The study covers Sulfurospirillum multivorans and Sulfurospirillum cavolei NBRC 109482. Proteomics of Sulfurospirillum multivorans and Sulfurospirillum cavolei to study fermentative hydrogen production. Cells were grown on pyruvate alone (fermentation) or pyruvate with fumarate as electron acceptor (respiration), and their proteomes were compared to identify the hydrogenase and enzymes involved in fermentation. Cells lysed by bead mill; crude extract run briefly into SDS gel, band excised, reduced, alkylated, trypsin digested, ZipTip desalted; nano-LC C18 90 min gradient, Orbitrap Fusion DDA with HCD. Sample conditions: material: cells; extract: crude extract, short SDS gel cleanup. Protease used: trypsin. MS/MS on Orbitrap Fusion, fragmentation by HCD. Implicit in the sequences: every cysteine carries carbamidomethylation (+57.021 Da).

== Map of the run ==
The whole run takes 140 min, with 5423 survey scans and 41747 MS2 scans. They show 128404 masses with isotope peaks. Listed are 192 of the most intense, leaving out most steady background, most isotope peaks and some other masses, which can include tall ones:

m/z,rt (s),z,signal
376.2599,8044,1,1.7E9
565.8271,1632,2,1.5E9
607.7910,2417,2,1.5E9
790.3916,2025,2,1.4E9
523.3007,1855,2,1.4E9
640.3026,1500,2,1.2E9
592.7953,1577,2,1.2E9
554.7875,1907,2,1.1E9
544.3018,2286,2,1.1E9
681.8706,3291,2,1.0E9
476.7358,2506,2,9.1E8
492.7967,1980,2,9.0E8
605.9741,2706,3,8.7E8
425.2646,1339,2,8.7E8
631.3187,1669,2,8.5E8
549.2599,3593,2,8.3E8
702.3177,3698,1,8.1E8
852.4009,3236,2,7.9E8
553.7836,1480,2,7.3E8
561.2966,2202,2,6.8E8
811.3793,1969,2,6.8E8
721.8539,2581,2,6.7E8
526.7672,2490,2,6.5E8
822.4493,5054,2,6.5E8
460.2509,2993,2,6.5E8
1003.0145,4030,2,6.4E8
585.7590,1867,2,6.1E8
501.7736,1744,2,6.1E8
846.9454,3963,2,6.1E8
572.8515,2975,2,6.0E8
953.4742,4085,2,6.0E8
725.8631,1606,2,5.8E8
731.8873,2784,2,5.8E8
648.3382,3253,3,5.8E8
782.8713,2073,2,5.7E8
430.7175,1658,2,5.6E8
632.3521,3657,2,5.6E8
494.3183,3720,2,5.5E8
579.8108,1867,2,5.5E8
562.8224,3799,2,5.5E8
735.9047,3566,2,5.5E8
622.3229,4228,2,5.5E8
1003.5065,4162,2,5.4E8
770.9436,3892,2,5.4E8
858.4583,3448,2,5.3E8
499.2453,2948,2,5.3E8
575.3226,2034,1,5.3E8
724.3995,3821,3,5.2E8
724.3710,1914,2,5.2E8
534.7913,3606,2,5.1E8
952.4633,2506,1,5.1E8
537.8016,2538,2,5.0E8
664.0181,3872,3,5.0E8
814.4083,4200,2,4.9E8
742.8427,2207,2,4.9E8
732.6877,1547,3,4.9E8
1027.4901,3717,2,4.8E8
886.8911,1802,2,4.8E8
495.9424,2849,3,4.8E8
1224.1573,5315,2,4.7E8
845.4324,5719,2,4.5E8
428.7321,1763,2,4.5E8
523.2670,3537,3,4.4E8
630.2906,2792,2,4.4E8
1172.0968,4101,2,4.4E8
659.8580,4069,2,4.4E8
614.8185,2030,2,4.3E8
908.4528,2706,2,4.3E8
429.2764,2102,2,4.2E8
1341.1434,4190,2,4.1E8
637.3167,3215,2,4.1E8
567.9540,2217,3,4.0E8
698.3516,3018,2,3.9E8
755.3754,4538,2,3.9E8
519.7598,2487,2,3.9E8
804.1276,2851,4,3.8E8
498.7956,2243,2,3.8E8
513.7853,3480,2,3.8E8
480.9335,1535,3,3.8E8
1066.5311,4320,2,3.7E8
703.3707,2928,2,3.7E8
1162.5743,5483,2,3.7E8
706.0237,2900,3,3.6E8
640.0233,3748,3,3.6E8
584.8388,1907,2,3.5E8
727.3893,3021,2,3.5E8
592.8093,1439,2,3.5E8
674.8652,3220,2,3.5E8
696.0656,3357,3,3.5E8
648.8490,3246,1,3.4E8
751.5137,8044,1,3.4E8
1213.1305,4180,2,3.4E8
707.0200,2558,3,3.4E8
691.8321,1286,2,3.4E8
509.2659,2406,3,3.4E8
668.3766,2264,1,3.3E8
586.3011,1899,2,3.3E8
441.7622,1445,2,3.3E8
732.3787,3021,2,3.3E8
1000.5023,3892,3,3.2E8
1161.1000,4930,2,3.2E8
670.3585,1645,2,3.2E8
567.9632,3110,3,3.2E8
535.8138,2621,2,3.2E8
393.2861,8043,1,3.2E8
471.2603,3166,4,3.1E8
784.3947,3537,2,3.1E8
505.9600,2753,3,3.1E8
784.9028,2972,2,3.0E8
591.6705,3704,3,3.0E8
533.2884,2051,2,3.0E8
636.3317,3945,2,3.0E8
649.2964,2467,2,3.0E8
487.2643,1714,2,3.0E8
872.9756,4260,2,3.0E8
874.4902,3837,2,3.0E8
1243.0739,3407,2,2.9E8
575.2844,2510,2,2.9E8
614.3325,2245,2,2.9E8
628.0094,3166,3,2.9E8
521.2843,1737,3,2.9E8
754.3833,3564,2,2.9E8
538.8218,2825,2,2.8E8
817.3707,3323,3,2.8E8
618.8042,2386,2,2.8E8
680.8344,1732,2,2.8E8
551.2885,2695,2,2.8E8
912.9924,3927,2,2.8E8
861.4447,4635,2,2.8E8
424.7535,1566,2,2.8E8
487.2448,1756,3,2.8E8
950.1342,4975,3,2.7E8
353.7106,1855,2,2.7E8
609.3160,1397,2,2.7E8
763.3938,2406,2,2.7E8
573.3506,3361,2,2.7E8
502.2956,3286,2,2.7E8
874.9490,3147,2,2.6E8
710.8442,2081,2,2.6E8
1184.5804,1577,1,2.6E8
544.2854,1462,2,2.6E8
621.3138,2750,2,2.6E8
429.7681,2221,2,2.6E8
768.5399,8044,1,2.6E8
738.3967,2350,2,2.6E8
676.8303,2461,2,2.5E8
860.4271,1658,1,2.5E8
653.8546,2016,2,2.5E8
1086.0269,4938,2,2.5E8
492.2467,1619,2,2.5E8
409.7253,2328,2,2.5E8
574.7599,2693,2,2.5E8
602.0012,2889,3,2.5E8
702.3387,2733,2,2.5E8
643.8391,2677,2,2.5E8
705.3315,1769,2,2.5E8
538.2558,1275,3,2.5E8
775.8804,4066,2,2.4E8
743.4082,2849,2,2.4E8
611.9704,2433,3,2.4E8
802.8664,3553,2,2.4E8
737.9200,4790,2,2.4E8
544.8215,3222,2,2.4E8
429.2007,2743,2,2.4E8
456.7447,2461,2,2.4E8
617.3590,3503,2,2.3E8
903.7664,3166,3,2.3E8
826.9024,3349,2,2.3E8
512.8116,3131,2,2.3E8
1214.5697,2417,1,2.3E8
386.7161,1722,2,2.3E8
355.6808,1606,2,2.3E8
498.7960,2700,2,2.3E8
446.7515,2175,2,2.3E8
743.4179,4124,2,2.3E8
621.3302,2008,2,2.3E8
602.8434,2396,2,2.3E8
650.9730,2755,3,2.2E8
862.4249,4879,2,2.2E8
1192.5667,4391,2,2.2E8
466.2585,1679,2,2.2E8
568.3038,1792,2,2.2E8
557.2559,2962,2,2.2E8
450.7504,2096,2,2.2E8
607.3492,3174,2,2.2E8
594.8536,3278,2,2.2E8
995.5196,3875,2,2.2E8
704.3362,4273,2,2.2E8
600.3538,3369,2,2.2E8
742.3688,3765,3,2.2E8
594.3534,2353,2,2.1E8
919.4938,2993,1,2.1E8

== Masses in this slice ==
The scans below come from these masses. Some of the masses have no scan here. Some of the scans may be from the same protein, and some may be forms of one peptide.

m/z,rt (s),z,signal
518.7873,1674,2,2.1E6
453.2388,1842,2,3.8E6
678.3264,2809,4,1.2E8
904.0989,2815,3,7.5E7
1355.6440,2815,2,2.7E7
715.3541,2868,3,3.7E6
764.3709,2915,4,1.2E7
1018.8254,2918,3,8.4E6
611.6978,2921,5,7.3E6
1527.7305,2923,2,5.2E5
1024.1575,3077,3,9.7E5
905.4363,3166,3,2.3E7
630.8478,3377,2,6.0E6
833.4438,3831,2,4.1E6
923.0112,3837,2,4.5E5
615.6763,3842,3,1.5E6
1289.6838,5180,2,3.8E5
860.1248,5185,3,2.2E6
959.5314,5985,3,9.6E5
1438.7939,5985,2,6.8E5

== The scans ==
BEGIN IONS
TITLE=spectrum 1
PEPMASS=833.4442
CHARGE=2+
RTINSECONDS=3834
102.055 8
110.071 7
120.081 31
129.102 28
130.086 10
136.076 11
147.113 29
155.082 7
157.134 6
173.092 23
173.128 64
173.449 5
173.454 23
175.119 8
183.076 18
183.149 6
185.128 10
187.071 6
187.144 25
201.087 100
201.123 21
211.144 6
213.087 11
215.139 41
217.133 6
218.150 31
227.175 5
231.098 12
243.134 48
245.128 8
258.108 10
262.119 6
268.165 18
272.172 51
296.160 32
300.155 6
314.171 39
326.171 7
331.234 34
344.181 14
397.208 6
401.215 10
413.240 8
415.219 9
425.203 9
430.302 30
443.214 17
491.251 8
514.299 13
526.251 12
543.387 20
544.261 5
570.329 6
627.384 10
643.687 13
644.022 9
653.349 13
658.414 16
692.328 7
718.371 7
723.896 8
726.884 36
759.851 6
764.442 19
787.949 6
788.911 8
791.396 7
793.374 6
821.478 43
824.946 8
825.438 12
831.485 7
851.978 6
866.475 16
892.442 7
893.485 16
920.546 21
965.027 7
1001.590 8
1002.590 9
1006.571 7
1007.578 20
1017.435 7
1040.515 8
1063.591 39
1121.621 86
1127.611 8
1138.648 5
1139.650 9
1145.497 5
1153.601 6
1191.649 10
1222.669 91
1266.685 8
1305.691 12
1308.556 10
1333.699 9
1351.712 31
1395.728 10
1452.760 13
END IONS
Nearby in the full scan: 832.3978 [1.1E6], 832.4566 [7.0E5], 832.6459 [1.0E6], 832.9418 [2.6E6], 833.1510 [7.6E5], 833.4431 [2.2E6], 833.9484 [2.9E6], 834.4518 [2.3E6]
Proposed peptide: EALETGGSVYDIVLAK at M+1
Certainty: secure
Source protein: a variant or close relative of Aspartate ammonia-lyase (aspA2, A0AA86E0R0)
Interpreted peaks: b2+ 201.087, y12+ 1222.669, y11+ 1121.621, internal-LE 243.134, y7+ 821.478, internal-LE-CO 215.139, b3+ 314.171, y3+ 331.234, b3-H2O+ 296.160, y2+ 218.150, y13+ 1351.712, y4+ 430.302, y1+ 147.113, y1-H2O+ 129.102, a2+ 173.092, y8+ 920.546, y2-NH3+ 201.123, y9+ 1007.578, y5+ 543.387, b2-H2O+ 183.076, b4+ 443.214, y6+ 658.414, internal-LET 344.181, b5-H2O+ 526.251, internal-ET 231.098, internal-ET-H2O 213.087, imm Y 136.076, internal-AL 185.128, y1-NH3+ 130.086, y13-H2O+ 1333.699, a4+ 415.219, b4-H2O+ 425.203, y14-H2O++ 723.896, a1+ 102.055, internal-VYDI 491.251, internal-LET-H2O 326.171, internal-AL-CO 157.134, b5+ 544.261

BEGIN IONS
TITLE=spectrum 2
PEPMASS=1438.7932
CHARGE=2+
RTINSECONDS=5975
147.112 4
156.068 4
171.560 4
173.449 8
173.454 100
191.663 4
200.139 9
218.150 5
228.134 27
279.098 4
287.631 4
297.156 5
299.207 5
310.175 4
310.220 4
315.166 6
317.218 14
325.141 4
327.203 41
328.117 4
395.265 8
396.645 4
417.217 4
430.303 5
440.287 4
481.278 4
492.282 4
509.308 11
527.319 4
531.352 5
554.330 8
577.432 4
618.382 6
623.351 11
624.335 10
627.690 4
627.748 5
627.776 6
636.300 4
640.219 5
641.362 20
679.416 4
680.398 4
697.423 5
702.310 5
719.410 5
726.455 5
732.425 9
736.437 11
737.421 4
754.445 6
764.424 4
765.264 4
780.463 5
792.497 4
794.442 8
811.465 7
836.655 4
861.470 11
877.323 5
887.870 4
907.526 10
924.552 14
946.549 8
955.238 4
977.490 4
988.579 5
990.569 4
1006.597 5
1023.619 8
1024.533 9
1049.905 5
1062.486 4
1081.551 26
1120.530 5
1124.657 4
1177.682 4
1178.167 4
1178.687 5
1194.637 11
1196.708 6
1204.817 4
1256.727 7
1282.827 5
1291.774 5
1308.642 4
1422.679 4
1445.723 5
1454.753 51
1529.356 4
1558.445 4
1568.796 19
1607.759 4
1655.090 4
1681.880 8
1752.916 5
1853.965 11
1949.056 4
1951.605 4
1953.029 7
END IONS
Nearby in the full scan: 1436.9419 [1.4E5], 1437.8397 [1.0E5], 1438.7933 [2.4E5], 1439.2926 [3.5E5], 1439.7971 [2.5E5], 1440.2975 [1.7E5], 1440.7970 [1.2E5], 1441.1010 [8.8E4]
Proposed peptide: NLVLNSIGLVTALNPYLGYENSTIVAK
Certainty: secure
Source protein: a variant or close relative of Aspartate ammonia-lyase (aspA2, A0AA86E0R0)
Interpreted peaks: y13+ 1454.753, b3+ 327.203, b2+ 228.134, y10+ 1081.551, b6+ 641.362, y14+ 1568.796, y3+ 317.218, b9+ 924.552, b6-H2O+ 623.351, y8+ 861.470, y11+ 1194.637, b7-H2O+ 736.437, y17+ 1853.965, b9-NH3+ 907.526, b6-NH3+ 624.335, a2+ 200.139, y7+ 732.425, y9+ 1024.533, b10+ 1023.619, b8-NH3+ 794.442, y15+ 1681.880, b5+ 554.330, b8+ 811.465, y18+ 1953.029, y6+ 618.382, b7+ 754.445, internal-LNS 315.166, y16+ 1752.916, b12-NH3+ 1178.687, a3+ 299.207, b10-NH3+ 1006.597, internal-LNS-H2O 297.156, y4+ 430.303, a7+ 726.455, y2+ 218.150, y5+ 531.352, b11+ 1124.657, b4+ 440.287, y1+ 147.112, b7-NH3+ 737.421, b3-NH3+ 310.175

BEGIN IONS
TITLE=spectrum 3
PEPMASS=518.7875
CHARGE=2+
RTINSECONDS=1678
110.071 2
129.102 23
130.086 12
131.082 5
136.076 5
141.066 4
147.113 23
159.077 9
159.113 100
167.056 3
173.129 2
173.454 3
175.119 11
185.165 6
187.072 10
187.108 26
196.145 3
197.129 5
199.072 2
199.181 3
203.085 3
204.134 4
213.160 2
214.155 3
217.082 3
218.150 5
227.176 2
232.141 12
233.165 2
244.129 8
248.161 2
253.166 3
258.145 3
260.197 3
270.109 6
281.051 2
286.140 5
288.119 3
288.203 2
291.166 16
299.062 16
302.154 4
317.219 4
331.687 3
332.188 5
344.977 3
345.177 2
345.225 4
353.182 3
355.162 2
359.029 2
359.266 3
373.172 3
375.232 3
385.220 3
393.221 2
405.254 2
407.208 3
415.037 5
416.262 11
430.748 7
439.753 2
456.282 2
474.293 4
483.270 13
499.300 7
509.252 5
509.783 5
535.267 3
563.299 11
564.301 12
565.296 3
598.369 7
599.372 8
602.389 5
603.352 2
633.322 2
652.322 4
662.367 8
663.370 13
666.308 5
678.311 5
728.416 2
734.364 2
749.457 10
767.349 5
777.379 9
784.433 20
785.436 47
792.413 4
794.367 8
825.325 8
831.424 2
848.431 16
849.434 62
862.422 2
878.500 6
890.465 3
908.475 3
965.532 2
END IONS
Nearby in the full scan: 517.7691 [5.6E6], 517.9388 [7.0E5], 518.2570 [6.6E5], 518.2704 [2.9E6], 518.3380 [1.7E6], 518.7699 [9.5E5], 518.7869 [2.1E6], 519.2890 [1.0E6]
Proposed peptide: ASEFKDVIK
Certainty: secure
Source protein: a variant or close relative of Aspartate ammonia-lyase (aspA2, A0AA86E0R0)
Interpreted peaks: y1+ 147.113, y1-H2O+ 129.102, y8++ 483.270, y1-NH3+ 130.086, y6+ 749.457, b2+ 159.077, b7+ 777.379, y7-H2O++ 430.748, y7+ 878.500, b3-H2O+ 270.109, b6+ 678.311, precursor-H2O++ 509.783, y5+ 602.389, a2+ 131.082, b2-H2O+ 141.066, y4+ 474.293, y2+ 260.197, y3+ 359.266, b8+ 890.465, y6++ 375.232, b3+ 288.119, y4-H2O+ 456.282, y7++ 439.753, y8+ 965.532

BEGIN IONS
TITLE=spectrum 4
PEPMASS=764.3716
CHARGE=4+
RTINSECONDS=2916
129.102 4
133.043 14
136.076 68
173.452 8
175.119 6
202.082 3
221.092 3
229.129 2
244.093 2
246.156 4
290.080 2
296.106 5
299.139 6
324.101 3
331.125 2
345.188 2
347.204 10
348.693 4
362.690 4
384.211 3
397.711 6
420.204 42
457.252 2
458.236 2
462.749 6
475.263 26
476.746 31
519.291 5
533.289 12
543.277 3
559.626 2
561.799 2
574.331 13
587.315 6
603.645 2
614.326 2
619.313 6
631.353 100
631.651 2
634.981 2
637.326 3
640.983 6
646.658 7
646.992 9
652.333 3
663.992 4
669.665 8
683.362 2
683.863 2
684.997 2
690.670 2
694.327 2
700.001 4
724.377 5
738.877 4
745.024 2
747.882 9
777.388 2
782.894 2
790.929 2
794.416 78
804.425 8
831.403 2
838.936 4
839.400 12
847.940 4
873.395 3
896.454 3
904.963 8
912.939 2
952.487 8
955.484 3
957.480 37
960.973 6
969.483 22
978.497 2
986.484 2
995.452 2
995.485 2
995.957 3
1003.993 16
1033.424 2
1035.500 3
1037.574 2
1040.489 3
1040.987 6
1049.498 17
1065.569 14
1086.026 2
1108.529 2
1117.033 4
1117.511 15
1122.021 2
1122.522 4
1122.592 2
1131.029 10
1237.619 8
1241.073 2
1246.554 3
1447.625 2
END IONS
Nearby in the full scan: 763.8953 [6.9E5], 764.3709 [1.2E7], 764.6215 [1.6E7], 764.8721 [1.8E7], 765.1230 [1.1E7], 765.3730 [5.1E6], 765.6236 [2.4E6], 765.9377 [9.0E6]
Proposed peptide: STRIEHDLIGDKEISNECYYGVQTAR
Certainty: secure
Source protein: Aspartate ammonia-lyase (aspA2, A0AA86E0R0)
Interpreted peaks: y6+ 631.353, y7+ 794.416, imm Y 136.076, b7++ 420.204, y8+ 957.480, b8++ 476.746, y4+ 475.263, b17++ 969.483, b18++ 1049.498, y9+ 1117.511, imm C(cam) 133.043, b9+ 1065.569, y5+ 574.331, b9++ 533.289, b7+ 839.400, b19++ 1131.029, y3+ 347.204, b13++ 747.882, b17+++ M+1 646.992, b16++ 904.963, b8+ 952.487, b14++ 804.425, b11+ 1237.619, b17+++ 646.658, b5+ 587.315, y1+ 175.119, y7++ 397.711, b11++ 619.313, b17-NH3++ 960.973, b18-NH3++ 1040.987, b6+ 724.377, internal-CY-CO 296.106, b18+++ 700.001, b13-H2O++ 738.877, b15-H2O++ 838.936, b15++ 847.940, y2+ 246.156, b6++ 362.690, b19-NH3++ 1122.522, y17++ M+1 995.957, b16-NH3++ 896.454, internal-YG 221.092, internal-SN 202.082, internal-CY 324.101, y10+ 1246.554, b18-H2O++ 1040.489, b12++ M+1 683.863, internal-SNE 331.125, y4-NH3+ 458.236, y17++ 995.452, internal-EC 290.080, b21++ 1241.073, b12++ 683.362, y4-H2O+ 457.252, b10+ 1122.592, y12+ 1447.625, y19++ 1108.529, y6-NH3+ 614.326, a9+ 1037.574, b19-H2O++ 1122.021, y2-NH3+ 229.129, b3+ 345.188, internal-NE 244.093, b10++ 561.799, b16+++ 603.645, y7-NH3+ 777.388

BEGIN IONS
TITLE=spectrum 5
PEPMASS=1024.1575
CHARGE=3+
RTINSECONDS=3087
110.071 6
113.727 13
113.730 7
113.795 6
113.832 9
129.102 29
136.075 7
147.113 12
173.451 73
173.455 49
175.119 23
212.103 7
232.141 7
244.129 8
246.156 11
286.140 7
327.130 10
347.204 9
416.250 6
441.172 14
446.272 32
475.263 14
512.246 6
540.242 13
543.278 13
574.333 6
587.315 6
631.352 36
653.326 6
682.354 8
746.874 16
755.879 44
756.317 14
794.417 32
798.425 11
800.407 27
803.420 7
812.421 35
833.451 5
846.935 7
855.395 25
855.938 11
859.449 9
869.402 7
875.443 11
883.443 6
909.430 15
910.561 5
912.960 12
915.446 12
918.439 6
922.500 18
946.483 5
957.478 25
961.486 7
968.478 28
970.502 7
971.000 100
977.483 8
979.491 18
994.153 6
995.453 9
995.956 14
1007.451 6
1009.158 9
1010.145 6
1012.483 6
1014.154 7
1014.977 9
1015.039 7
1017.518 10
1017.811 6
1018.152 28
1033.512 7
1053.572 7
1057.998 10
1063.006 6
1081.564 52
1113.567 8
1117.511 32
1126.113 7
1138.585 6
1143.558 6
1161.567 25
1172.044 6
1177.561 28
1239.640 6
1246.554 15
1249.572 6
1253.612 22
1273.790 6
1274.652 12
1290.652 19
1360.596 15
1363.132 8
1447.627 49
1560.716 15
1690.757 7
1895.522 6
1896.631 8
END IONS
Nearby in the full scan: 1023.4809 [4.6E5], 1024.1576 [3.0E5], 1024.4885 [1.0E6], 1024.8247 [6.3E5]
Against scan 4, the neutral mass is about 15.99 Da heavier. Shared peaks include that scan's y5+, y6+, y7+, y8+, y9+, y10+, y12+ and y17++. Moved by the same mass: scan 4's b7+ to 855.395, b8+ to 968.478, b9+ to 1081.564, b10+ to 1138.585, b11+ to 1253.612.
Proposed peptide: STRIEH[Oxidation]DLIGDKEISNECYYGVQTAR
Certainty: favoured
Source protein: Aspartate ammonia-lyase (aspA2, A0AA86E0R0), if the peptide is right
Interpreted peaks: b9+ 1081.564, y12+ 1447.627, b13++ 755.879, y6+ 631.352, b14++ 812.421, y9+ 1117.511, y7+ 794.417, b8+ 968.478, precursor-H2O+++ 1018.152, y8+ 957.478, b7+ 855.395, y1+ 175.119, b11+ 1253.612, b13-H2O++ 746.874, y11+ 1360.596, y10+ 1246.554, y15++ 909.430, y13+ 1560.716, y4+ 475.263, y17++ M+1 995.956, b16++ 912.960, b15++ 855.938, y2+ 246.156, y17++ 995.453, y3+ 347.204, b12-H2O++ 682.354, b17++ 977.483, internal-DK 244.129, b15-H2O++ 846.935, b14-H2O++ 803.420, a9+ 1053.572, imm Y 136.075, internal-IGD 286.140, imm H 110.071, y5+ 574.333, b10+ 1138.585, b5+ 587.315

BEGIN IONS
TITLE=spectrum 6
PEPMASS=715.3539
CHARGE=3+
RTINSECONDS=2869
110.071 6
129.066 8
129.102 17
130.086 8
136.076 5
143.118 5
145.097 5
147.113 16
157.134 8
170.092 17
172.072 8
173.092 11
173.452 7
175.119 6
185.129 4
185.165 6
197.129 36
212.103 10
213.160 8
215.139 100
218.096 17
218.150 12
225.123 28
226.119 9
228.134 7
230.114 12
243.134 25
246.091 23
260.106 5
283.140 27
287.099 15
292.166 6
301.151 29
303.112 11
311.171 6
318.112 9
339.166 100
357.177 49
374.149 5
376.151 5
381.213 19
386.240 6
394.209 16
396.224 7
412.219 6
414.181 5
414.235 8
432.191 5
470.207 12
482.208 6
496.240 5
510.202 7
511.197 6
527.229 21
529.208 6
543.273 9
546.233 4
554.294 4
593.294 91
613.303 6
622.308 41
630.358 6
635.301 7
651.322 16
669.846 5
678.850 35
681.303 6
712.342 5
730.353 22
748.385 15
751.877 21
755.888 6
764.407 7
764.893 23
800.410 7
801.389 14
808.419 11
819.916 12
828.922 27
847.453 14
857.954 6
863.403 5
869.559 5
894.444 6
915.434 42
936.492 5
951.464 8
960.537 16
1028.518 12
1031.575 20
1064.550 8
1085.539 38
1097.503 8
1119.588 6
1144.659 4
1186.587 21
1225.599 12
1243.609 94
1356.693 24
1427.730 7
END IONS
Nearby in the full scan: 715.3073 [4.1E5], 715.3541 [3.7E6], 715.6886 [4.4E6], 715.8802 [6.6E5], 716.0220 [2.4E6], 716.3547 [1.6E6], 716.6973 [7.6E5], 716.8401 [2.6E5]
Proposed peptide: EINMGATAIGTGINAHPDYAK
Certainty: secure
Source protein: a variant or close relative of Aspartate ammonia-lyase (aspA2, A0AA86E0R0)
Interpreted peaks: a2+ 215.139, b3-H2O+ 339.166, y12+ 1243.609, y5+ 593.294, b3+ 357.177, y8+ 915.434, y12++ 622.308, y10+ 1085.539, y13++ 678.850, internal-GATA 301.151, b2-H2O+ 225.123, y17++ 828.922, b2+ 243.134, y13+ 1356.693, y15++ 764.893, internal-NM 246.091, y6+ 730.353, y11+ 1186.587, b5-H2O+ 527.229, y3+ 381.213, y1-H2O+ 129.102, internal-NM-CO 218.096, y1+ 147.113, y7+ 801.389, y2+ 218.150, internal-GAT 230.114, y12-H2O+ 1225.599, b4-H2O+ 470.207, y17-H2O++ 819.916, y9+ 1028.518, internal-NMG 303.112, internal-AT 173.092, internal-GAT-H2O 212.103, y10++ 543.273, y1-NH3+ 130.086, y19++ 951.464, internal-AI-CO 157.134, internal-GA 129.066, internal-IN 228.134, y16++ 800.410, y14+ 1427.730, imm H 110.071, y18++ 894.444, y15-H2O++ 755.888, y12-H2O++ 613.303, imm Y 136.076, y13-H2O++ 669.846, internal-NMGA 374.149, internal-MGA 260.106, y4+ 496.240, internal-AT-CO 145.097, y6-H2O+ 712.342, internal-PDY 376.151, internal-AI 185.129

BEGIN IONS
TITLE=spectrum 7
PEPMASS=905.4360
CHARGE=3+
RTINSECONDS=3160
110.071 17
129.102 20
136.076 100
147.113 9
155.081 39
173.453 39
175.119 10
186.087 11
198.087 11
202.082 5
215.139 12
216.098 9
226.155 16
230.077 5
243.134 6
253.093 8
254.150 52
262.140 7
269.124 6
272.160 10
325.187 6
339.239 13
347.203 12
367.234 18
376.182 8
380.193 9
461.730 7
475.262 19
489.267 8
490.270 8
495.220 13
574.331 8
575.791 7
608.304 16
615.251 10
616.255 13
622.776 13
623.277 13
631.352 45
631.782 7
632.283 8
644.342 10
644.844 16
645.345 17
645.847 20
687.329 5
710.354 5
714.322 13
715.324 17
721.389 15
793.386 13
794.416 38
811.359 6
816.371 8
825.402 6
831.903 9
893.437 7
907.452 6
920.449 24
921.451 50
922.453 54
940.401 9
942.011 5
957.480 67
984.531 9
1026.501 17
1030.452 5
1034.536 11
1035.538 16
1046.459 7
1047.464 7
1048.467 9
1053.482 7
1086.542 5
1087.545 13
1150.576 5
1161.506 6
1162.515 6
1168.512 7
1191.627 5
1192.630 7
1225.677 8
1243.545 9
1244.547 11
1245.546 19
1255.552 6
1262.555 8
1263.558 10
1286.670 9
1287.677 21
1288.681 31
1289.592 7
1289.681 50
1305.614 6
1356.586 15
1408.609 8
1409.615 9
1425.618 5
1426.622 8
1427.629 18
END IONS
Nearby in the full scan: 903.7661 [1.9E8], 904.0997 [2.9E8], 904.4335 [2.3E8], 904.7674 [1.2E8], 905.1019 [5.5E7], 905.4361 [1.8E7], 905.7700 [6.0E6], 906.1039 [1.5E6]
Proposed peptide: IEHDLIGDKEISDECYYGVQTAR at M+3
Certainty: probable
Source protein: Aspartate ammonia-lyase (aspA2, A0AA86E0R0) (or a close relative)
Interpreted peaks: imm Y 136.076, y8+ 957.480, y6+ 631.352, y7+ 794.416, y4+ 475.262, imm H 110.071, b5+ 608.304, b6+ 721.389, b4+ 495.220, a2+ 215.139, y3+ 347.203, y1+ 175.119, b3+ 380.193, y5+ 574.331, b8+ 893.437, b10++ 575.791, b2+ 243.134, b10+ 1150.576

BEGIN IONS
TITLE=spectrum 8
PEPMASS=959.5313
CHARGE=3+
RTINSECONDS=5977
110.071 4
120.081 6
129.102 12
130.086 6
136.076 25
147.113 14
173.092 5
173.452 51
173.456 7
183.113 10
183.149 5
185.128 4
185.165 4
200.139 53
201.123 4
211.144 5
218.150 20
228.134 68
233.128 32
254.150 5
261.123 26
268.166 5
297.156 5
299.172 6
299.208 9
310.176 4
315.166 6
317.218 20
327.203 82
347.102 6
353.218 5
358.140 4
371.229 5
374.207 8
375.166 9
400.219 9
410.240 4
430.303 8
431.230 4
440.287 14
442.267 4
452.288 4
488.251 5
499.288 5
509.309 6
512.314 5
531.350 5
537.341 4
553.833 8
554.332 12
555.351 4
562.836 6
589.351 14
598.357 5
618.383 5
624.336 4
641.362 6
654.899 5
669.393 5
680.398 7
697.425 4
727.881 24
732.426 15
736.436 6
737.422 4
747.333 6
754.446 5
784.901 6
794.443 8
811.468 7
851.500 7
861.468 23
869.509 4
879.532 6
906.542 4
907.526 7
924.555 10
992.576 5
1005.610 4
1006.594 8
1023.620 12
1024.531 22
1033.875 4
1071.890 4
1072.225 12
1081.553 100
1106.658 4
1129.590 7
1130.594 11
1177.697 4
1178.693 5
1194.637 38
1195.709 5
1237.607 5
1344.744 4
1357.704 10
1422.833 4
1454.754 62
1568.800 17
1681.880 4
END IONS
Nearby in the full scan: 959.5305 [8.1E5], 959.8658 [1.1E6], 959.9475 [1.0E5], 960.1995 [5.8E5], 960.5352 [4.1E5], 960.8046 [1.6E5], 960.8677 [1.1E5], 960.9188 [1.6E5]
The same neutral mass as scan 2, at another charge and at about the same time. Recurring here: scan 2's y7+, y8+, y9+, y10+, y11+, y13+, y14+ and y15+.
Proposed peptide: NLVLNSIGLVTALNPYLGYENSTIVAK
Certainty: secure
Source protein: a variant or close relative of Aspartate ammonia-lyase (aspA2, A0AA86E0R0)
Interpreted peaks: y10+ 1081.553, b3+ 327.203, b2+ 228.134, y13+ 1454.754, a2+ 200.139, y11+ 1194.637, internal-PY-CO 233.128, internal-PY 261.123, imm Y 136.076, y13++ 727.881, y8+ 861.468, y9+ 1024.531, y3+ 317.218, y2+ 218.150, y14+ 1568.800, y7+ 732.426, b4+ 440.287, y1+ 147.113, b10+ 1023.620, y1-H2O+ 129.102, b5+ 554.332, y12+ 1357.704, b9+ 924.555, a3+ 299.208, internal-NPY 375.166, internal-TALN 400.219, y4+ 430.303, internal-PYL 374.207, b8-NH3+ 794.443, b10-NH3+ 1006.594, b9-NH3+ 907.526, b8+ 811.468, y1-NH3+ 130.086, b6+ 641.362, internal-LNS 315.166, b7-H2O+ 736.436, internal-ALN 299.172, y14++ 784.901, y5+ 531.350, internal-LNPY 488.251, b12-H2O+ M+1 1178.693, internal-TA 173.092, y6+ 618.383, b7+ 754.446, b12+ 1195.709, internal-SIGL 371.229, internal-LNS-H2O 297.156, b14+ 1422.833, internal-PYLG 431.230, b9-H2O+ 906.542, y2-NH3+ 201.123, b11-H2O+ 1106.658, b12-H2O+ 1177.697, internal-AL 185.128, y15+ 1681.880, b10-H2O+ 1005.610, b6-NH3+ 624.336, b7-NH3+ 737.422, b3-NH3+ 310.176

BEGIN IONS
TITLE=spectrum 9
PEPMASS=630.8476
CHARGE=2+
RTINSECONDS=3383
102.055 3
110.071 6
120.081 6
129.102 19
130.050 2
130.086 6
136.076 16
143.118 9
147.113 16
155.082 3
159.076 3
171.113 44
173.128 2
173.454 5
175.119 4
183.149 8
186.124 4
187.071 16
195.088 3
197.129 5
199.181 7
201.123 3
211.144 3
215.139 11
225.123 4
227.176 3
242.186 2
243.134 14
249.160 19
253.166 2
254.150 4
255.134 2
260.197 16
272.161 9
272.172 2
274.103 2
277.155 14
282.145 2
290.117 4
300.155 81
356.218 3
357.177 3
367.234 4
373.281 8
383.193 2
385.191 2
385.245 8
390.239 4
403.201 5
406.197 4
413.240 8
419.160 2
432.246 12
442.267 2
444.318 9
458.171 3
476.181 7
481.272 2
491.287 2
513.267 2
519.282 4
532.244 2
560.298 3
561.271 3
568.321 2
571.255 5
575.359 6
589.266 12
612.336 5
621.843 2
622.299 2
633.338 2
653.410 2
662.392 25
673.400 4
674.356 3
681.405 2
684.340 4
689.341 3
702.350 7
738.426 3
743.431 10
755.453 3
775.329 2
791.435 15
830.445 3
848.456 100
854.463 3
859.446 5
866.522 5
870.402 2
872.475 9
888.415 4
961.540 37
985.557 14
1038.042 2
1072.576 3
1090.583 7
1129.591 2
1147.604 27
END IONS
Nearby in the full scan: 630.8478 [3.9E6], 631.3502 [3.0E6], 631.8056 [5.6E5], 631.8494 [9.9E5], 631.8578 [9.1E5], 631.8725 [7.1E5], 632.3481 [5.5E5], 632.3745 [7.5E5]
Proposed peptide: LGELGESMAIIK
Certainty: secure
Source protein: a variant or close relative of Aspartate ammonia-lyase (aspA2, A0AA86E0R0)
Interpreted peaks: y8+ 848.456, b3+ 300.155, b2+ 171.113, y9+ 961.540, y11+ 1147.604, y6+ 662.392, y1-H2O+ 129.102, y2+ 260.197, y1+ 147.113, internal-GE 187.071, y7+ 791.435, internal-EL 243.134, internal-EL-CO 215.139, y4+ 444.318, a3+ 272.161, a2+ 143.118, y3+ 373.281, a4+ 385.245, b4+ 413.240, internal-II-CO 199.181, y10+ 1090.583, y5+ 575.359, y1-NH3+ 130.086, internal-SMAI 403.201, internal-SMA 290.117, b9+ 888.415, internal-EL-H2O 225.123, internal-GE-CO 159.076, internal-GELG 357.177, y8-H2O+ 830.445, y10-H2O+ 1072.576, imm E 102.055, internal-II 227.176, precursor-H2O++ 621.843, internal-GES 274.103, internal-ESMA 419.160, b9-H2O+ 870.402, b3-H2O+ 282.145, y11-H2O+ 1129.591, y9++ 481.272, y2-H2O+ 242.186

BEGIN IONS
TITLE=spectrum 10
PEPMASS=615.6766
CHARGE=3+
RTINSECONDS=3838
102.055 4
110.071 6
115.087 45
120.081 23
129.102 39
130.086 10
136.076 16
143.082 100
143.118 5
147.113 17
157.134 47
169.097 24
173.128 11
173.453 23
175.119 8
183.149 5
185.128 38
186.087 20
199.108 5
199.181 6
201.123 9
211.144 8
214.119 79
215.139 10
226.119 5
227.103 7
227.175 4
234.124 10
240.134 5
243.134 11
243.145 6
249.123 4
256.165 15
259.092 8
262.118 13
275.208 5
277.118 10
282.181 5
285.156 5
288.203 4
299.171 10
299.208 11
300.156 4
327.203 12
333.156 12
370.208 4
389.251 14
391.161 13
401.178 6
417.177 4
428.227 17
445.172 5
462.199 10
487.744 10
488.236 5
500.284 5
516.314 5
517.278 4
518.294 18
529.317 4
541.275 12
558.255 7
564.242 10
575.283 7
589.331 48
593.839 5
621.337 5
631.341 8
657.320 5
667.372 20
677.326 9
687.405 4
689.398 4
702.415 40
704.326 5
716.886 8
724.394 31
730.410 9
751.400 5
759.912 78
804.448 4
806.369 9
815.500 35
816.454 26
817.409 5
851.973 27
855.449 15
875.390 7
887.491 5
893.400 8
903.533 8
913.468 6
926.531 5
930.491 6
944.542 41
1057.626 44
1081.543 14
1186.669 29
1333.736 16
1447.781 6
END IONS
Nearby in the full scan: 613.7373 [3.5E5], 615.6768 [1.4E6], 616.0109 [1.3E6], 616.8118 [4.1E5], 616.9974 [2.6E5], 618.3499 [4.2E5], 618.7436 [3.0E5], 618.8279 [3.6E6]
Proposed peptide: AAALANFELELLAENKK
Certainty: secure
Source protein: a variant or close relative of Aspartate ammonia-lyase (aspA2, A0AA86E0R0)
Interpreted peaks: b2+ 143.082, b3+ 214.119, y13++ 759.912, y5+ 589.331, internal-AL-CO 157.134, a2+ 115.087, y9+ 1057.626, y8+ 944.542, y6+ 702.415, y1-H2O+ 129.102, internal-AL 185.128, y7+ 815.500, y12++ 724.394, y10+ 1186.669, y15++ 851.973, y14++ 816.454, imm F 120.081, y11++ 667.372, internal-AN 186.087, y4+ 518.294, y1+ 147.113, y11+ 1333.736, internal-AAL 256.165, y3+ 389.251, internal-NF 262.118, internal-NFE 391.161, b4+ 327.203, internal-ANF 333.156, a4+ 299.208, internal-EL 243.134, internal-EL-CO 215.139, internal-FE 277.118, internal-ANFE 462.199, internal-NF-CO 234.124, internal-LAN 299.171, y1-NH3+ 130.086, internal-LL-CO 199.181, internal-NK 243.145, y12+ 1447.781, y2+ 275.208, y13-NH3++ 751.400, y8-H2O+ 926.531, y16++ 887.491, y10++ 593.839, y4-H2O+ 500.284, internal-ALAN 370.208, imm E 102.055, y9++ 529.317, internal-LL 227.175, internal-FE-CO 249.123

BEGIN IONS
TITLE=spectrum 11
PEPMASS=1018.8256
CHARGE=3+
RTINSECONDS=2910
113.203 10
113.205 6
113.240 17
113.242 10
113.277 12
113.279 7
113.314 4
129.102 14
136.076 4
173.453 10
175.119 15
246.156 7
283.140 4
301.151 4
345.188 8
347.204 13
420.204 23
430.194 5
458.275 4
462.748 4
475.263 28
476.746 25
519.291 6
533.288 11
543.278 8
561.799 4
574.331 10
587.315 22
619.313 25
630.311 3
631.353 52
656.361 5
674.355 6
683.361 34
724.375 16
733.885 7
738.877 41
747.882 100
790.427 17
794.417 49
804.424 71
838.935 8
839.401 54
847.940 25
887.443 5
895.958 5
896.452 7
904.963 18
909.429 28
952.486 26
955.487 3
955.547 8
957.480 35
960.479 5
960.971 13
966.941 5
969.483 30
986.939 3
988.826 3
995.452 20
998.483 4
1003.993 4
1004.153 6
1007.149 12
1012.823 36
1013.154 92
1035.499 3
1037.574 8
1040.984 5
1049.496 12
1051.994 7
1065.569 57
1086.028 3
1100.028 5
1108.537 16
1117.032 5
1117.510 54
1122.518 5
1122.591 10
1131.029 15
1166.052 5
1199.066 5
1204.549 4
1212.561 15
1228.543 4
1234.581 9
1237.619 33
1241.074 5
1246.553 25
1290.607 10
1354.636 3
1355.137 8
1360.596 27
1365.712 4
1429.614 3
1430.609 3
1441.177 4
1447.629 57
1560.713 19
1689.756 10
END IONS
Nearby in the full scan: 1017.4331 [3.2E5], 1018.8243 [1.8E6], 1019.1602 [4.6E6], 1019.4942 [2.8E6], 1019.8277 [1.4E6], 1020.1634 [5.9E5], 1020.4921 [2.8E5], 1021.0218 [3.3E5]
Same neutral mass as scan 4, at another charge and at about the same time. Recurring here: that scan's y6+, y7+, y8+, y9+, y10+, y12+, y17++ and y19++.
Proposed peptide: STRIEHDLIGDKEISNECYYGVQTAR
Certainty: secure
Source protein: Aspartate ammonia-lyase (aspA2, A0AA86E0R0)
Interpreted peaks: b13++ 747.882, precursor-NH3+++ 1013.154, b14++ 804.424, b9+ 1065.569, y12+ 1447.629, b7+ 839.401, y9+ 1117.510, y6+ 631.353, y7+ 794.417, b13-H2O++ 738.877, precursor-H2O+++ 1012.823, y8+ 957.480, b12++ 683.361, b11+ 1237.619, b17++ 969.483, y15++ 909.429, y4+ 475.263, y11+ 1360.596, b8+ 952.486, b11++ 619.313, b8++ 476.746, y10+ 1246.553, b15++ 847.940, b7++ 420.204, b5+ 587.315, y17++ 995.452, y13+ 1560.713, b16++ 904.963, y19++ 1108.537, b6+ 724.375, y1+ 175.119, b19++ 1131.029, b20++ 1212.561, b17-NH3++ 960.971, y3+ 347.204, b18++ 1049.496, b9++ 533.288, b10+ 1122.591, y5+ 574.331, y14+ 1689.756, b22++ 1290.607, y21++ 1234.581, b15-H2O++ 838.935, a9+ 1037.574, b23++ M+1 1355.137, b3+ 345.188, y2+ 246.156, b16-NH3++ 896.452, y18++ 1051.994, b12-H2O++ 674.355, b19-NH3++ 1122.518, b18-NH3++ 1040.984, y16++ 966.941, b21++ 1241.074, b16-H2O++ 895.958, internal-GDKE 430.194, y19-NH3++ 1100.028, y20++ 1166.052, b17-H2O++ 960.479, b12+ 1365.712, y10-H2O+ 1228.543, internal-GDK 301.151, imm Y 136.076, b4+ 458.275, b10++ 561.799, y12-NH3+ 1430.609, b23++ 1354.636, y17-NH3++ 986.939, y12-H2O+ 1429.614

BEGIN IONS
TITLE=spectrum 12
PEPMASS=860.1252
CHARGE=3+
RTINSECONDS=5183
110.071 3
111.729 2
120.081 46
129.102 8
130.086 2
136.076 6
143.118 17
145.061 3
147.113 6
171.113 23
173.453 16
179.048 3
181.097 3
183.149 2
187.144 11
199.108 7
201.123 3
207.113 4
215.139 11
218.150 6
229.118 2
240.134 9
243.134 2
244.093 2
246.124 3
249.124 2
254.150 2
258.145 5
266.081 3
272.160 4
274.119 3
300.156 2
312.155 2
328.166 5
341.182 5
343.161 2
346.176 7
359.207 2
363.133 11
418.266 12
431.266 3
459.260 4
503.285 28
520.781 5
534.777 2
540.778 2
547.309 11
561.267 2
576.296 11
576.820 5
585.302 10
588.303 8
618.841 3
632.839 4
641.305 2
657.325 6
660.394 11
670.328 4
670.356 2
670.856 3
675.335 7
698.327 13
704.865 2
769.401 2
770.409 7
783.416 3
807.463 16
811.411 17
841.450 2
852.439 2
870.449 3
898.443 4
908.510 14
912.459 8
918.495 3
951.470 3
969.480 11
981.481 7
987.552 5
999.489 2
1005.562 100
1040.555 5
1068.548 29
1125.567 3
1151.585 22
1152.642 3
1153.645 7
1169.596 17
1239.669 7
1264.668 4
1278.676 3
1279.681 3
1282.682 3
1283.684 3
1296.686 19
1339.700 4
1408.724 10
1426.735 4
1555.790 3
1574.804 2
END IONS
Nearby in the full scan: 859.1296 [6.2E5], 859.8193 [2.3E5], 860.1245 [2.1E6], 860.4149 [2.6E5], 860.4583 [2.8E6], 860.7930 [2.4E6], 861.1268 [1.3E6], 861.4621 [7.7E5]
Proposed peptide: AVENFHITGVTLGSFPTFIESIAK
Certainty: secure
Source protein: a variant or close relative of Aspartate ammonia-lyase (aspA2, A0AA86E0R0)
Interpreted peaks: y9+ 1005.562, imm F 120.081, b10+ 1068.548, y9++ 503.285, b2+ 171.113, b11-H2O+ 1151.585, y12+ 1296.686, a2+ 143.118, b11+ 1169.596, b7+ 811.411, y7+ 807.463, y8+ 908.510, b6+ 698.327, y4+ 418.266, b9+ 969.480, internal-IT-CO 187.144, y5+ 547.309, internal-IT 215.139, b11-H2O++ 576.296, y6+ 660.394, b14-H2O+ 1408.724, b11++ 585.302, internal-TGV-H2O 240.134, internal-PTFIE 588.303, b8+ 912.459, y1-H2O+ 129.102, internal-PT 199.108, internal-FPT 346.176, y11+ 1239.669, internal-PTFIES 675.335, y2+ 218.150, y1+ 147.113, internal-FPT-H2O 328.166, internal-TGV 258.145, a10+ 1040.555, y9-H2O+ 987.552, y10++ 576.820, a6+ 670.328, a3+ 272.160, b12-H2O++ 632.839, internal-PTFI 459.260, b14+ 1426.735, b13+ 1339.700, b12-H2O+ 1264.668, b12+ M+1 1283.684, b12+ 1282.682, y2-NH3+ 201.123, b9-H2O+ 951.470, internal-PT-H2O 181.097, b13++ M+1 670.856, imm H 110.071, y12-H2O+ M+1 1279.681, b15-H2O+ 1555.790, a7+ 783.416, y12-H2O+ 1278.676, internal-GS 145.061, internal-IE 243.134, internal-VEN 343.161, b14-H2O++ 704.865, b3+ 300.156, y1-NH3+ 130.086, b5+ 561.267, internal-VE 229.118, b10++ 534.777, internal-EN 244.093, b13++ 670.356, internal-TF 249.124

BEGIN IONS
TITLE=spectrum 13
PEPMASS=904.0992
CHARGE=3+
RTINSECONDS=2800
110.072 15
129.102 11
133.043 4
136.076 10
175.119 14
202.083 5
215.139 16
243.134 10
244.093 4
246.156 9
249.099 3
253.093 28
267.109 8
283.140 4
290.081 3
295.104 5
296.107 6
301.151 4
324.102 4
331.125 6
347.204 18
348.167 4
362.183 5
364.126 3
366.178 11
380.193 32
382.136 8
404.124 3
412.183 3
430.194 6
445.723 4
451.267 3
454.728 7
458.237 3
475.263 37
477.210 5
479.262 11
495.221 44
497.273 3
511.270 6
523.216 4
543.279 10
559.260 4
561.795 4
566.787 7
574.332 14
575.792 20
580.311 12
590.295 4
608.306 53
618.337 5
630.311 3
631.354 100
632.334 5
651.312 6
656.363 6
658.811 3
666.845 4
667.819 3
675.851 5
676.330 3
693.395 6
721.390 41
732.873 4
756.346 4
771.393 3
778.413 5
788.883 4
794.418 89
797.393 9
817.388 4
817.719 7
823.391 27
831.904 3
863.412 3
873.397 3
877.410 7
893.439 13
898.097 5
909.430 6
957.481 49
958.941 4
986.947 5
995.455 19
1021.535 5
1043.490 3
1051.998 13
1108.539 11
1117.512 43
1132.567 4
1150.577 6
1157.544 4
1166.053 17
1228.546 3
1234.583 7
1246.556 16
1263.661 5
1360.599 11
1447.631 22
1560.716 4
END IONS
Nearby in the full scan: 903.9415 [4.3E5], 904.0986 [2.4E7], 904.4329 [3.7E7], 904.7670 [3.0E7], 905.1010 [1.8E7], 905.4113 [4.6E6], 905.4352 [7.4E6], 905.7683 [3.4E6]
Compared with scan 11, this peptide measures about 344.18 Da lighter. The peaks in common include that scan's y12+, y13+, y15++, y17++, y18++, y19++, y20++ and y21++. Shifted by that mass: scan 11's b5+ to 243.134 (b2+ here), b6+ to 380.193 (b3+ here), b7+ to 495.221 (b4+ here), b8+ to 608.306 (b5+ here), b9+ to 721.390 (b6+ here).
Proposed peptide: IEHDLIGDKEISNECYYGVQTAR
Certainty: secure
Source protein: Aspartate ammonia-lyase (aspA2, A0AA86E0R0)
Interpreted peaks: y6+ 631.354, y7+ 794.418, b5+ 608.306, y8+ 957.481, b4+ 495.221, y9+ 1117.512, b6+ 721.390, y4+ 475.263, b3+ 380.193, internal-HD 253.093, y21+++ 823.391, y12+ 1447.631, b10++ 575.792, y17++ 995.455, y3+ 347.204, y20++ 1166.053, a2+ 215.139, y10+ 1246.556, imm H 110.072, y5+ 574.332, y1+ 175.119, y18++ 1051.998, b8+ 893.439, a5+ 580.311, internal-HDLI 479.262, y11+ 1360.599, internal-HDL 366.178, y19++ 1108.539, b2+ 243.134, imm Y 136.076, y2+ 246.156, b14++ 797.393, internal-EH 267.109, internal-EHD 382.136, b15++ 877.410, b10-H2O++ 566.787, y21++ 1234.583, internal-CY-CO 296.107, a6+ 693.395, y15++ 909.430, internal-SNE 331.125, b9++ 511.270, internal-GDKE 430.194, b10+ 1150.577, b3-H2O+ 362.183, b12++ 675.851, b11+ 1263.661, b7+ 778.413, b9+ 1021.535, b11++ 632.334, b4-H2O+ 477.210, precursor-H2O+++ 898.097, y17-NH3++ 986.947, internal-SN 202.083, b16++ 958.941, b13++ 732.873, y13+ 1560.716, internal-CY 324.102, imm C(cam) 133.043, internal-NE 244.093, b5-H2O+ 590.295, internal-GDK 301.151, y20-NH3++ 1157.544, y9++ 559.260, b14-NH3++ 788.883, b10-H2O+ 1132.567, b12-H2O++ 666.845, internal-EH-H2O 249.099, internal-EC 290.081, internal-EHD-H2O 364.126, y4-NH3+ 458.237, y10-H2O+ 1228.546, internal-NEC 404.124, y18-NH3++ 1043.490

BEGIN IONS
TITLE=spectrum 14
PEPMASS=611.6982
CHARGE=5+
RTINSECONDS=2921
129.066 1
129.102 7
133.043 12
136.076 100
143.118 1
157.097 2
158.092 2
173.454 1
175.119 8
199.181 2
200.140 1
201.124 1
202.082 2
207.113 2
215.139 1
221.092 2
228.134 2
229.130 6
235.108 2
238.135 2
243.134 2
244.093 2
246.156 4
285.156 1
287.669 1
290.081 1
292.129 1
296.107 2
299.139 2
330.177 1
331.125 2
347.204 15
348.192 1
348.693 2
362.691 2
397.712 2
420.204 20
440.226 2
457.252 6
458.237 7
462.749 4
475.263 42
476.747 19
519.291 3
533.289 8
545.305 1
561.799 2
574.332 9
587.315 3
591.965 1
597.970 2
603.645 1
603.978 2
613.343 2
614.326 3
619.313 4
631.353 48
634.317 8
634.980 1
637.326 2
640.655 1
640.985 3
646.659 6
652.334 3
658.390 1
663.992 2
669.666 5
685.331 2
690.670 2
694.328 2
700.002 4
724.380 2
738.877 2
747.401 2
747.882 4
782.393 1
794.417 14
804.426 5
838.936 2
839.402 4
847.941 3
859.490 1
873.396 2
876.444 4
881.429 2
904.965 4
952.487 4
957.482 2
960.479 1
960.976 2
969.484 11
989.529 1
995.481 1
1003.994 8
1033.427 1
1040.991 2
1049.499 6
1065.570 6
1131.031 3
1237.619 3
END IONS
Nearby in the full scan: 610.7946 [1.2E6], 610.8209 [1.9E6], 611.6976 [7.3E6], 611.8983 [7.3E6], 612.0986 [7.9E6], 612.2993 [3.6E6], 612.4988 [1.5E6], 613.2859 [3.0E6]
Same neutral mass as scan 11, at another charge and at about the same time. Shared peaks include scan 11's y1+, y2+, y3+, y4+, y5+, y6+, y7+ and y8+.
Proposed peptide: STRIEHDLIGDKEISNECYYGVQTAR
Certainty: secure
Source protein: Aspartate ammonia-lyase (aspA2, A0AA86E0R0)
Interpreted peaks: imm Y 136.076, y6+ 631.353, y4+ 475.263, b7++ 420.204, b8++ 476.747, y3+ 347.204, y7+ 794.417, imm C(cam) 133.043, b17++ 969.484, y5+ 574.332, b9++ 533.289, y1+ 175.119, internal-GV-CO 129.102, y4-NH3+ 458.237, b18++ 1049.499, b17+++ 646.659, y2-NH3+ 229.130, b9+ 1065.570, y4-H2O+ 457.252, b14++ 804.426, b7+ 839.402, y2+ 246.156, b16++ 904.965, b8+ 952.487, b13++ 747.882, b11++ 619.313, b18+++ 700.002, b5+ 587.315, y6-NH3+ 614.326, b15++ 847.941, b11+ 1237.619, b19++ 1131.031, b18-NH3++ 1040.991, b17-NH3++ 960.976, y4++ 238.135, y6-H2O+ 613.343, b6+ 724.380, y8+ 957.482, internal-SN 202.082, b6++ 362.691, b15-H2O++ 838.936, internal-NE 244.093, internal-IE 243.134, y1-NH3+ 158.092, internal-VQ 228.134, b16+++ M+1 603.978, b13-H2O++ 738.877, internal-SNE 331.125, internal-GV 157.097, b10++ 561.799, internal-YG 221.092, y7++ 397.712, internal-VQ-CO 200.140, internal-EC 290.081, b16+++ 603.645, internal-IS 201.124, y5++ 287.669, b17-H2O++ 960.479, y3-NH3+ 330.177, b5-H2O++ 285.156, internal-IE-CO 215.139
Likely also present: SFIELPTSSSR, charge 2, m/z 612.32; its peaks: b2+ 235.108, b3+ 348.192, y6+ 634.317, y7+ 747.401, y8+ 876.444, y9+ 989.529

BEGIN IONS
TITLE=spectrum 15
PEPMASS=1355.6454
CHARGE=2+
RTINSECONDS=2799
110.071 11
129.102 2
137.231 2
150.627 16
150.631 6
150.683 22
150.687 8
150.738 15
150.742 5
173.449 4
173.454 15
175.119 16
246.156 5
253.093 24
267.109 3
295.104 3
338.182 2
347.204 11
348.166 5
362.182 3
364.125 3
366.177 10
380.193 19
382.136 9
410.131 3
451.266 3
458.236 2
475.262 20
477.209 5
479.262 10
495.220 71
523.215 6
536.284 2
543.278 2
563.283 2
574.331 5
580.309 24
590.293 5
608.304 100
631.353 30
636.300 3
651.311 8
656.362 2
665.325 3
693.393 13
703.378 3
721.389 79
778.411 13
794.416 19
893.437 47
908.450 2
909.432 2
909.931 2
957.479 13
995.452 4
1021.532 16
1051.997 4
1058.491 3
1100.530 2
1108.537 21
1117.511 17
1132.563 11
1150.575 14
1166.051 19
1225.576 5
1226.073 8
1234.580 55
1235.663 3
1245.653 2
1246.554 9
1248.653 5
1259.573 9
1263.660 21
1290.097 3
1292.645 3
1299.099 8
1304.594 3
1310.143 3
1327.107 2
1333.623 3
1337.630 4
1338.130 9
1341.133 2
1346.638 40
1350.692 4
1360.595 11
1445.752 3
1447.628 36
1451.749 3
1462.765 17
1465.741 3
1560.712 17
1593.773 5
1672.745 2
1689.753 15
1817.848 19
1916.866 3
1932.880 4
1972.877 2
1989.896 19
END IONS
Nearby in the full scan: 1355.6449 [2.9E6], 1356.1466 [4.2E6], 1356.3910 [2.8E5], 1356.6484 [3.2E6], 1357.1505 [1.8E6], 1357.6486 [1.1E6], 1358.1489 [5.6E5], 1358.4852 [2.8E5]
The same neutral mass as scan 13, in a different charge state and at about the same time. Shared peaks include that scan's y12+, y13+, y15++, y17++, y18++, y19++, y20++ and y21++.
Proposed peptide: IEHDLIGDKEISNECYYGVQTAR
Certainty: secure
Source protein: Aspartate ammonia-lyase (aspA2, A0AA86E0R0)
Interpreted peaks: b5+ 608.304, b6+ 721.389, b4+ 495.220, y21++ 1234.580, b8+ 893.437, precursor-H2O++ 1346.638, y12+ 1447.628, y6+ 631.353, a5+ 580.309, internal-HD 253.093, y19++ 1108.537, b11+ 1263.660, y4+ 475.262, y7+ 794.416, b3+ 380.193, y17+ 1989.896, y15+ 1817.848, y20++ 1166.051, y13+ 1560.712, y9+ 1117.511, y1+ 175.119, b9+ 1021.532, y14+ 1689.753, b10+ 1150.575, a6+ 693.393, y8+ 957.479, b7+ 778.411, b10-H2O+ 1132.563, imm H 110.071, y11+ 1360.595, y3+ 347.204, internal-HDL 366.177, internal-HDLI 479.262, y10+ 1246.554, internal-EHD 382.136, b22-H2O++ 1259.573, y22++ 1299.099, y21-NH3++ 1226.073, y5+ 574.331, b4-H2O+ 477.209, b5-H2O+ 590.293, y2+ 246.156, y21-H2O++ 1225.576, b14+ 1593.773, b12+ 1350.692, y17++ 995.452, y16+ 1932.880, y18++ 1051.997, b6-H2O+ 703.378, internal-EH 267.109, b3-H2O+ 362.182, a11+ 1235.663, y22-H2O++ 1290.097, b16+ 1916.866, internal-EHD-H2O 364.125, y15++ M+1 909.931, b11-H2O+ 1245.653, y17-NH3+ 1972.877, y4-NH3+ 458.236, y15++ 909.432

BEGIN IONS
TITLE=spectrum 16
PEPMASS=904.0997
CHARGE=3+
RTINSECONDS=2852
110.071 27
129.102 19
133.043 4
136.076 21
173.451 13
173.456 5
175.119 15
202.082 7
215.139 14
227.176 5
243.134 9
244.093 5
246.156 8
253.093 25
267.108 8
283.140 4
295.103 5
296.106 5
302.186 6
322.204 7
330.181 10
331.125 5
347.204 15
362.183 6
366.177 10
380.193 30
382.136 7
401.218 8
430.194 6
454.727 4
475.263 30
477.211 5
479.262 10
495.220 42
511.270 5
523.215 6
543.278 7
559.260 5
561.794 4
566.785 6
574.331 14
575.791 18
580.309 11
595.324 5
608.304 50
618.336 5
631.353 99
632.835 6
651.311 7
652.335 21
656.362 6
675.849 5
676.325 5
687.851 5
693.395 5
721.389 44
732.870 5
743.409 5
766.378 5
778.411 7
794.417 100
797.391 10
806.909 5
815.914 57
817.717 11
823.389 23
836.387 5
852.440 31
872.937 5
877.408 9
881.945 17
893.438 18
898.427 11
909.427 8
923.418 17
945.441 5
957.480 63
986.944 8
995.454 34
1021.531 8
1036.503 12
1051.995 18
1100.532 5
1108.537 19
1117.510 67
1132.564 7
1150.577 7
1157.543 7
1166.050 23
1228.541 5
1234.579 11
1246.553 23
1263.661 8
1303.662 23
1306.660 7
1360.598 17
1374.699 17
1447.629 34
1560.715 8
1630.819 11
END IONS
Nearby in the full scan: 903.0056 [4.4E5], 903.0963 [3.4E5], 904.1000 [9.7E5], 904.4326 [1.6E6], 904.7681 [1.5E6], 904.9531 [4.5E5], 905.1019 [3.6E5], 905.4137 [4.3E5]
The same neutral mass as scan 15, at another charge. Recurring here: scan 15's y12+, y13+, y15++, y17++, y18++, y19++, y20++ and y21++.
Proposed peptide: IEHDLIGDKEISNECYYGVQTAR
Certainty: secure
Source protein: Aspartate ammonia-lyase (aspA2, A0AA86E0R0)
Interpreted peaks: y7+ 794.417, y6+ 631.353, y9+ 1117.510, y8+ 957.480, b5+ 608.304, b6+ 721.389, b4+ 495.220, y12+ 1447.629, y17++ 995.454, b3+ 380.193, y4+ 475.263, imm H 110.071, internal-HD 253.093, y21+++ 823.389, y10+ 1246.553, y20++ 1166.050, imm Y 136.076, y19++ 1108.537, b8+ 893.438, b10++ 575.791, y18++ 1051.995, y11+ 1360.598, y1+ 175.119, y3+ 347.204, a2+ 215.139, y5+ 574.331, a5+ 580.309, precursor-NH3+++ 898.427, y21++ 1234.579, internal-HDLI 479.262, internal-HDL 366.177, y3-NH3+ 330.181, b14++ 797.391, b15++ 877.408, b2+ 243.134, b9+ 1021.531, b11+ 1263.661, y15++ 909.427, y13+ 1560.715, y17-NH3++ 986.944, y2+ 246.156, internal-EH 267.108, b7+ 778.411, internal-EHD 382.136, y20-NH3++ 1157.543, b10-H2O+ 1132.564, internal-SN 202.082, b10+ 1150.577, b3-H2O+ 362.183, b10-H2O++ 566.785, internal-GDKE 430.194, a6+ 693.395, b13++ 732.870, y9++ 559.260, b12++ 675.849, b9++ 511.270, internal-NE 244.093, b4-H2O+ 477.211, internal-SNE 331.125, internal-LI 227.176, y10-H2O+ 1228.541, imm C(cam) 133.043

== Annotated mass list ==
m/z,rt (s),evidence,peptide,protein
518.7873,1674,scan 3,ASEFKDVIK,a variant or close relative of aspA2
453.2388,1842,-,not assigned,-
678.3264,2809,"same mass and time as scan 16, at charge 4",IEHDLIGDKEISNECYYGVQTAR,aspA2
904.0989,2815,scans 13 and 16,IEHDLIGDKEISNECYYGVQTAR,aspA2
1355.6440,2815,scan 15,IEHDLIGDKEISNECYYGVQTAR,aspA2
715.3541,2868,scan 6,EINMGATAIGTGINAHPDYAK,a variant or close relative of aspA2
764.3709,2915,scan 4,STRIEHDLIGDKEISNECYYGVQTAR,aspA2
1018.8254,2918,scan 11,STRIEHDLIGDKEISNECYYGVQTAR,aspA2
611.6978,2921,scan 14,STRIEHDLIGDKEISNECYYGVQTAR,aspA2
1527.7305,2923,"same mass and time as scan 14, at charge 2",STRIEHDLIGDKEISNECYYGVQTAR,aspA2
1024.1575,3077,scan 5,STRIEH[Oxidation]DLIGDKEISNECYYGVQTAR (uncertain),"aspA2, if the peptide is right"
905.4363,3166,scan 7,IEHDLIGDKEISDECYYGVQTAR at M+3,aspA2 (or a close relative)
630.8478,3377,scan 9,LGELGESMAIIK,a variant or close relative of aspA2
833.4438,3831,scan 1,EALETGGSVYDIVLAK at M+1,a variant or close relative of aspA2
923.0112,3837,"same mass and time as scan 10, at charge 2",AAALANFELELLAENKK,a variant or close relative of aspA2
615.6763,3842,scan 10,AAALANFELELLAENKK,a variant or close relative of aspA2
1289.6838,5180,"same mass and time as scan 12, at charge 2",AVENFHITGVTLGSFPTFIESIAK,a variant or close relative of aspA2
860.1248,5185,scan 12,AVENFHITGVTLGSFPTFIESIAK,a variant or close relative of aspA2
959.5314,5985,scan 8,NLVLNSIGLVTALNPYLGYENSTIVAK,a variant or close relative of aspA2
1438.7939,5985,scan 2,NLVLNSIGLVTALNPYLGYENSTIVAK,a variant or close relative of aspA2

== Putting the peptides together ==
- Scans 1, 2, 3, 4, 6, 7, 8, 9, 10, 11, 12, 13, 14, 15 and 16: 10 peptides of Aspartate ammonia-lyase (aspA2, A0AA86E0R0) or of its close relatives. Scan 5 may belong here too.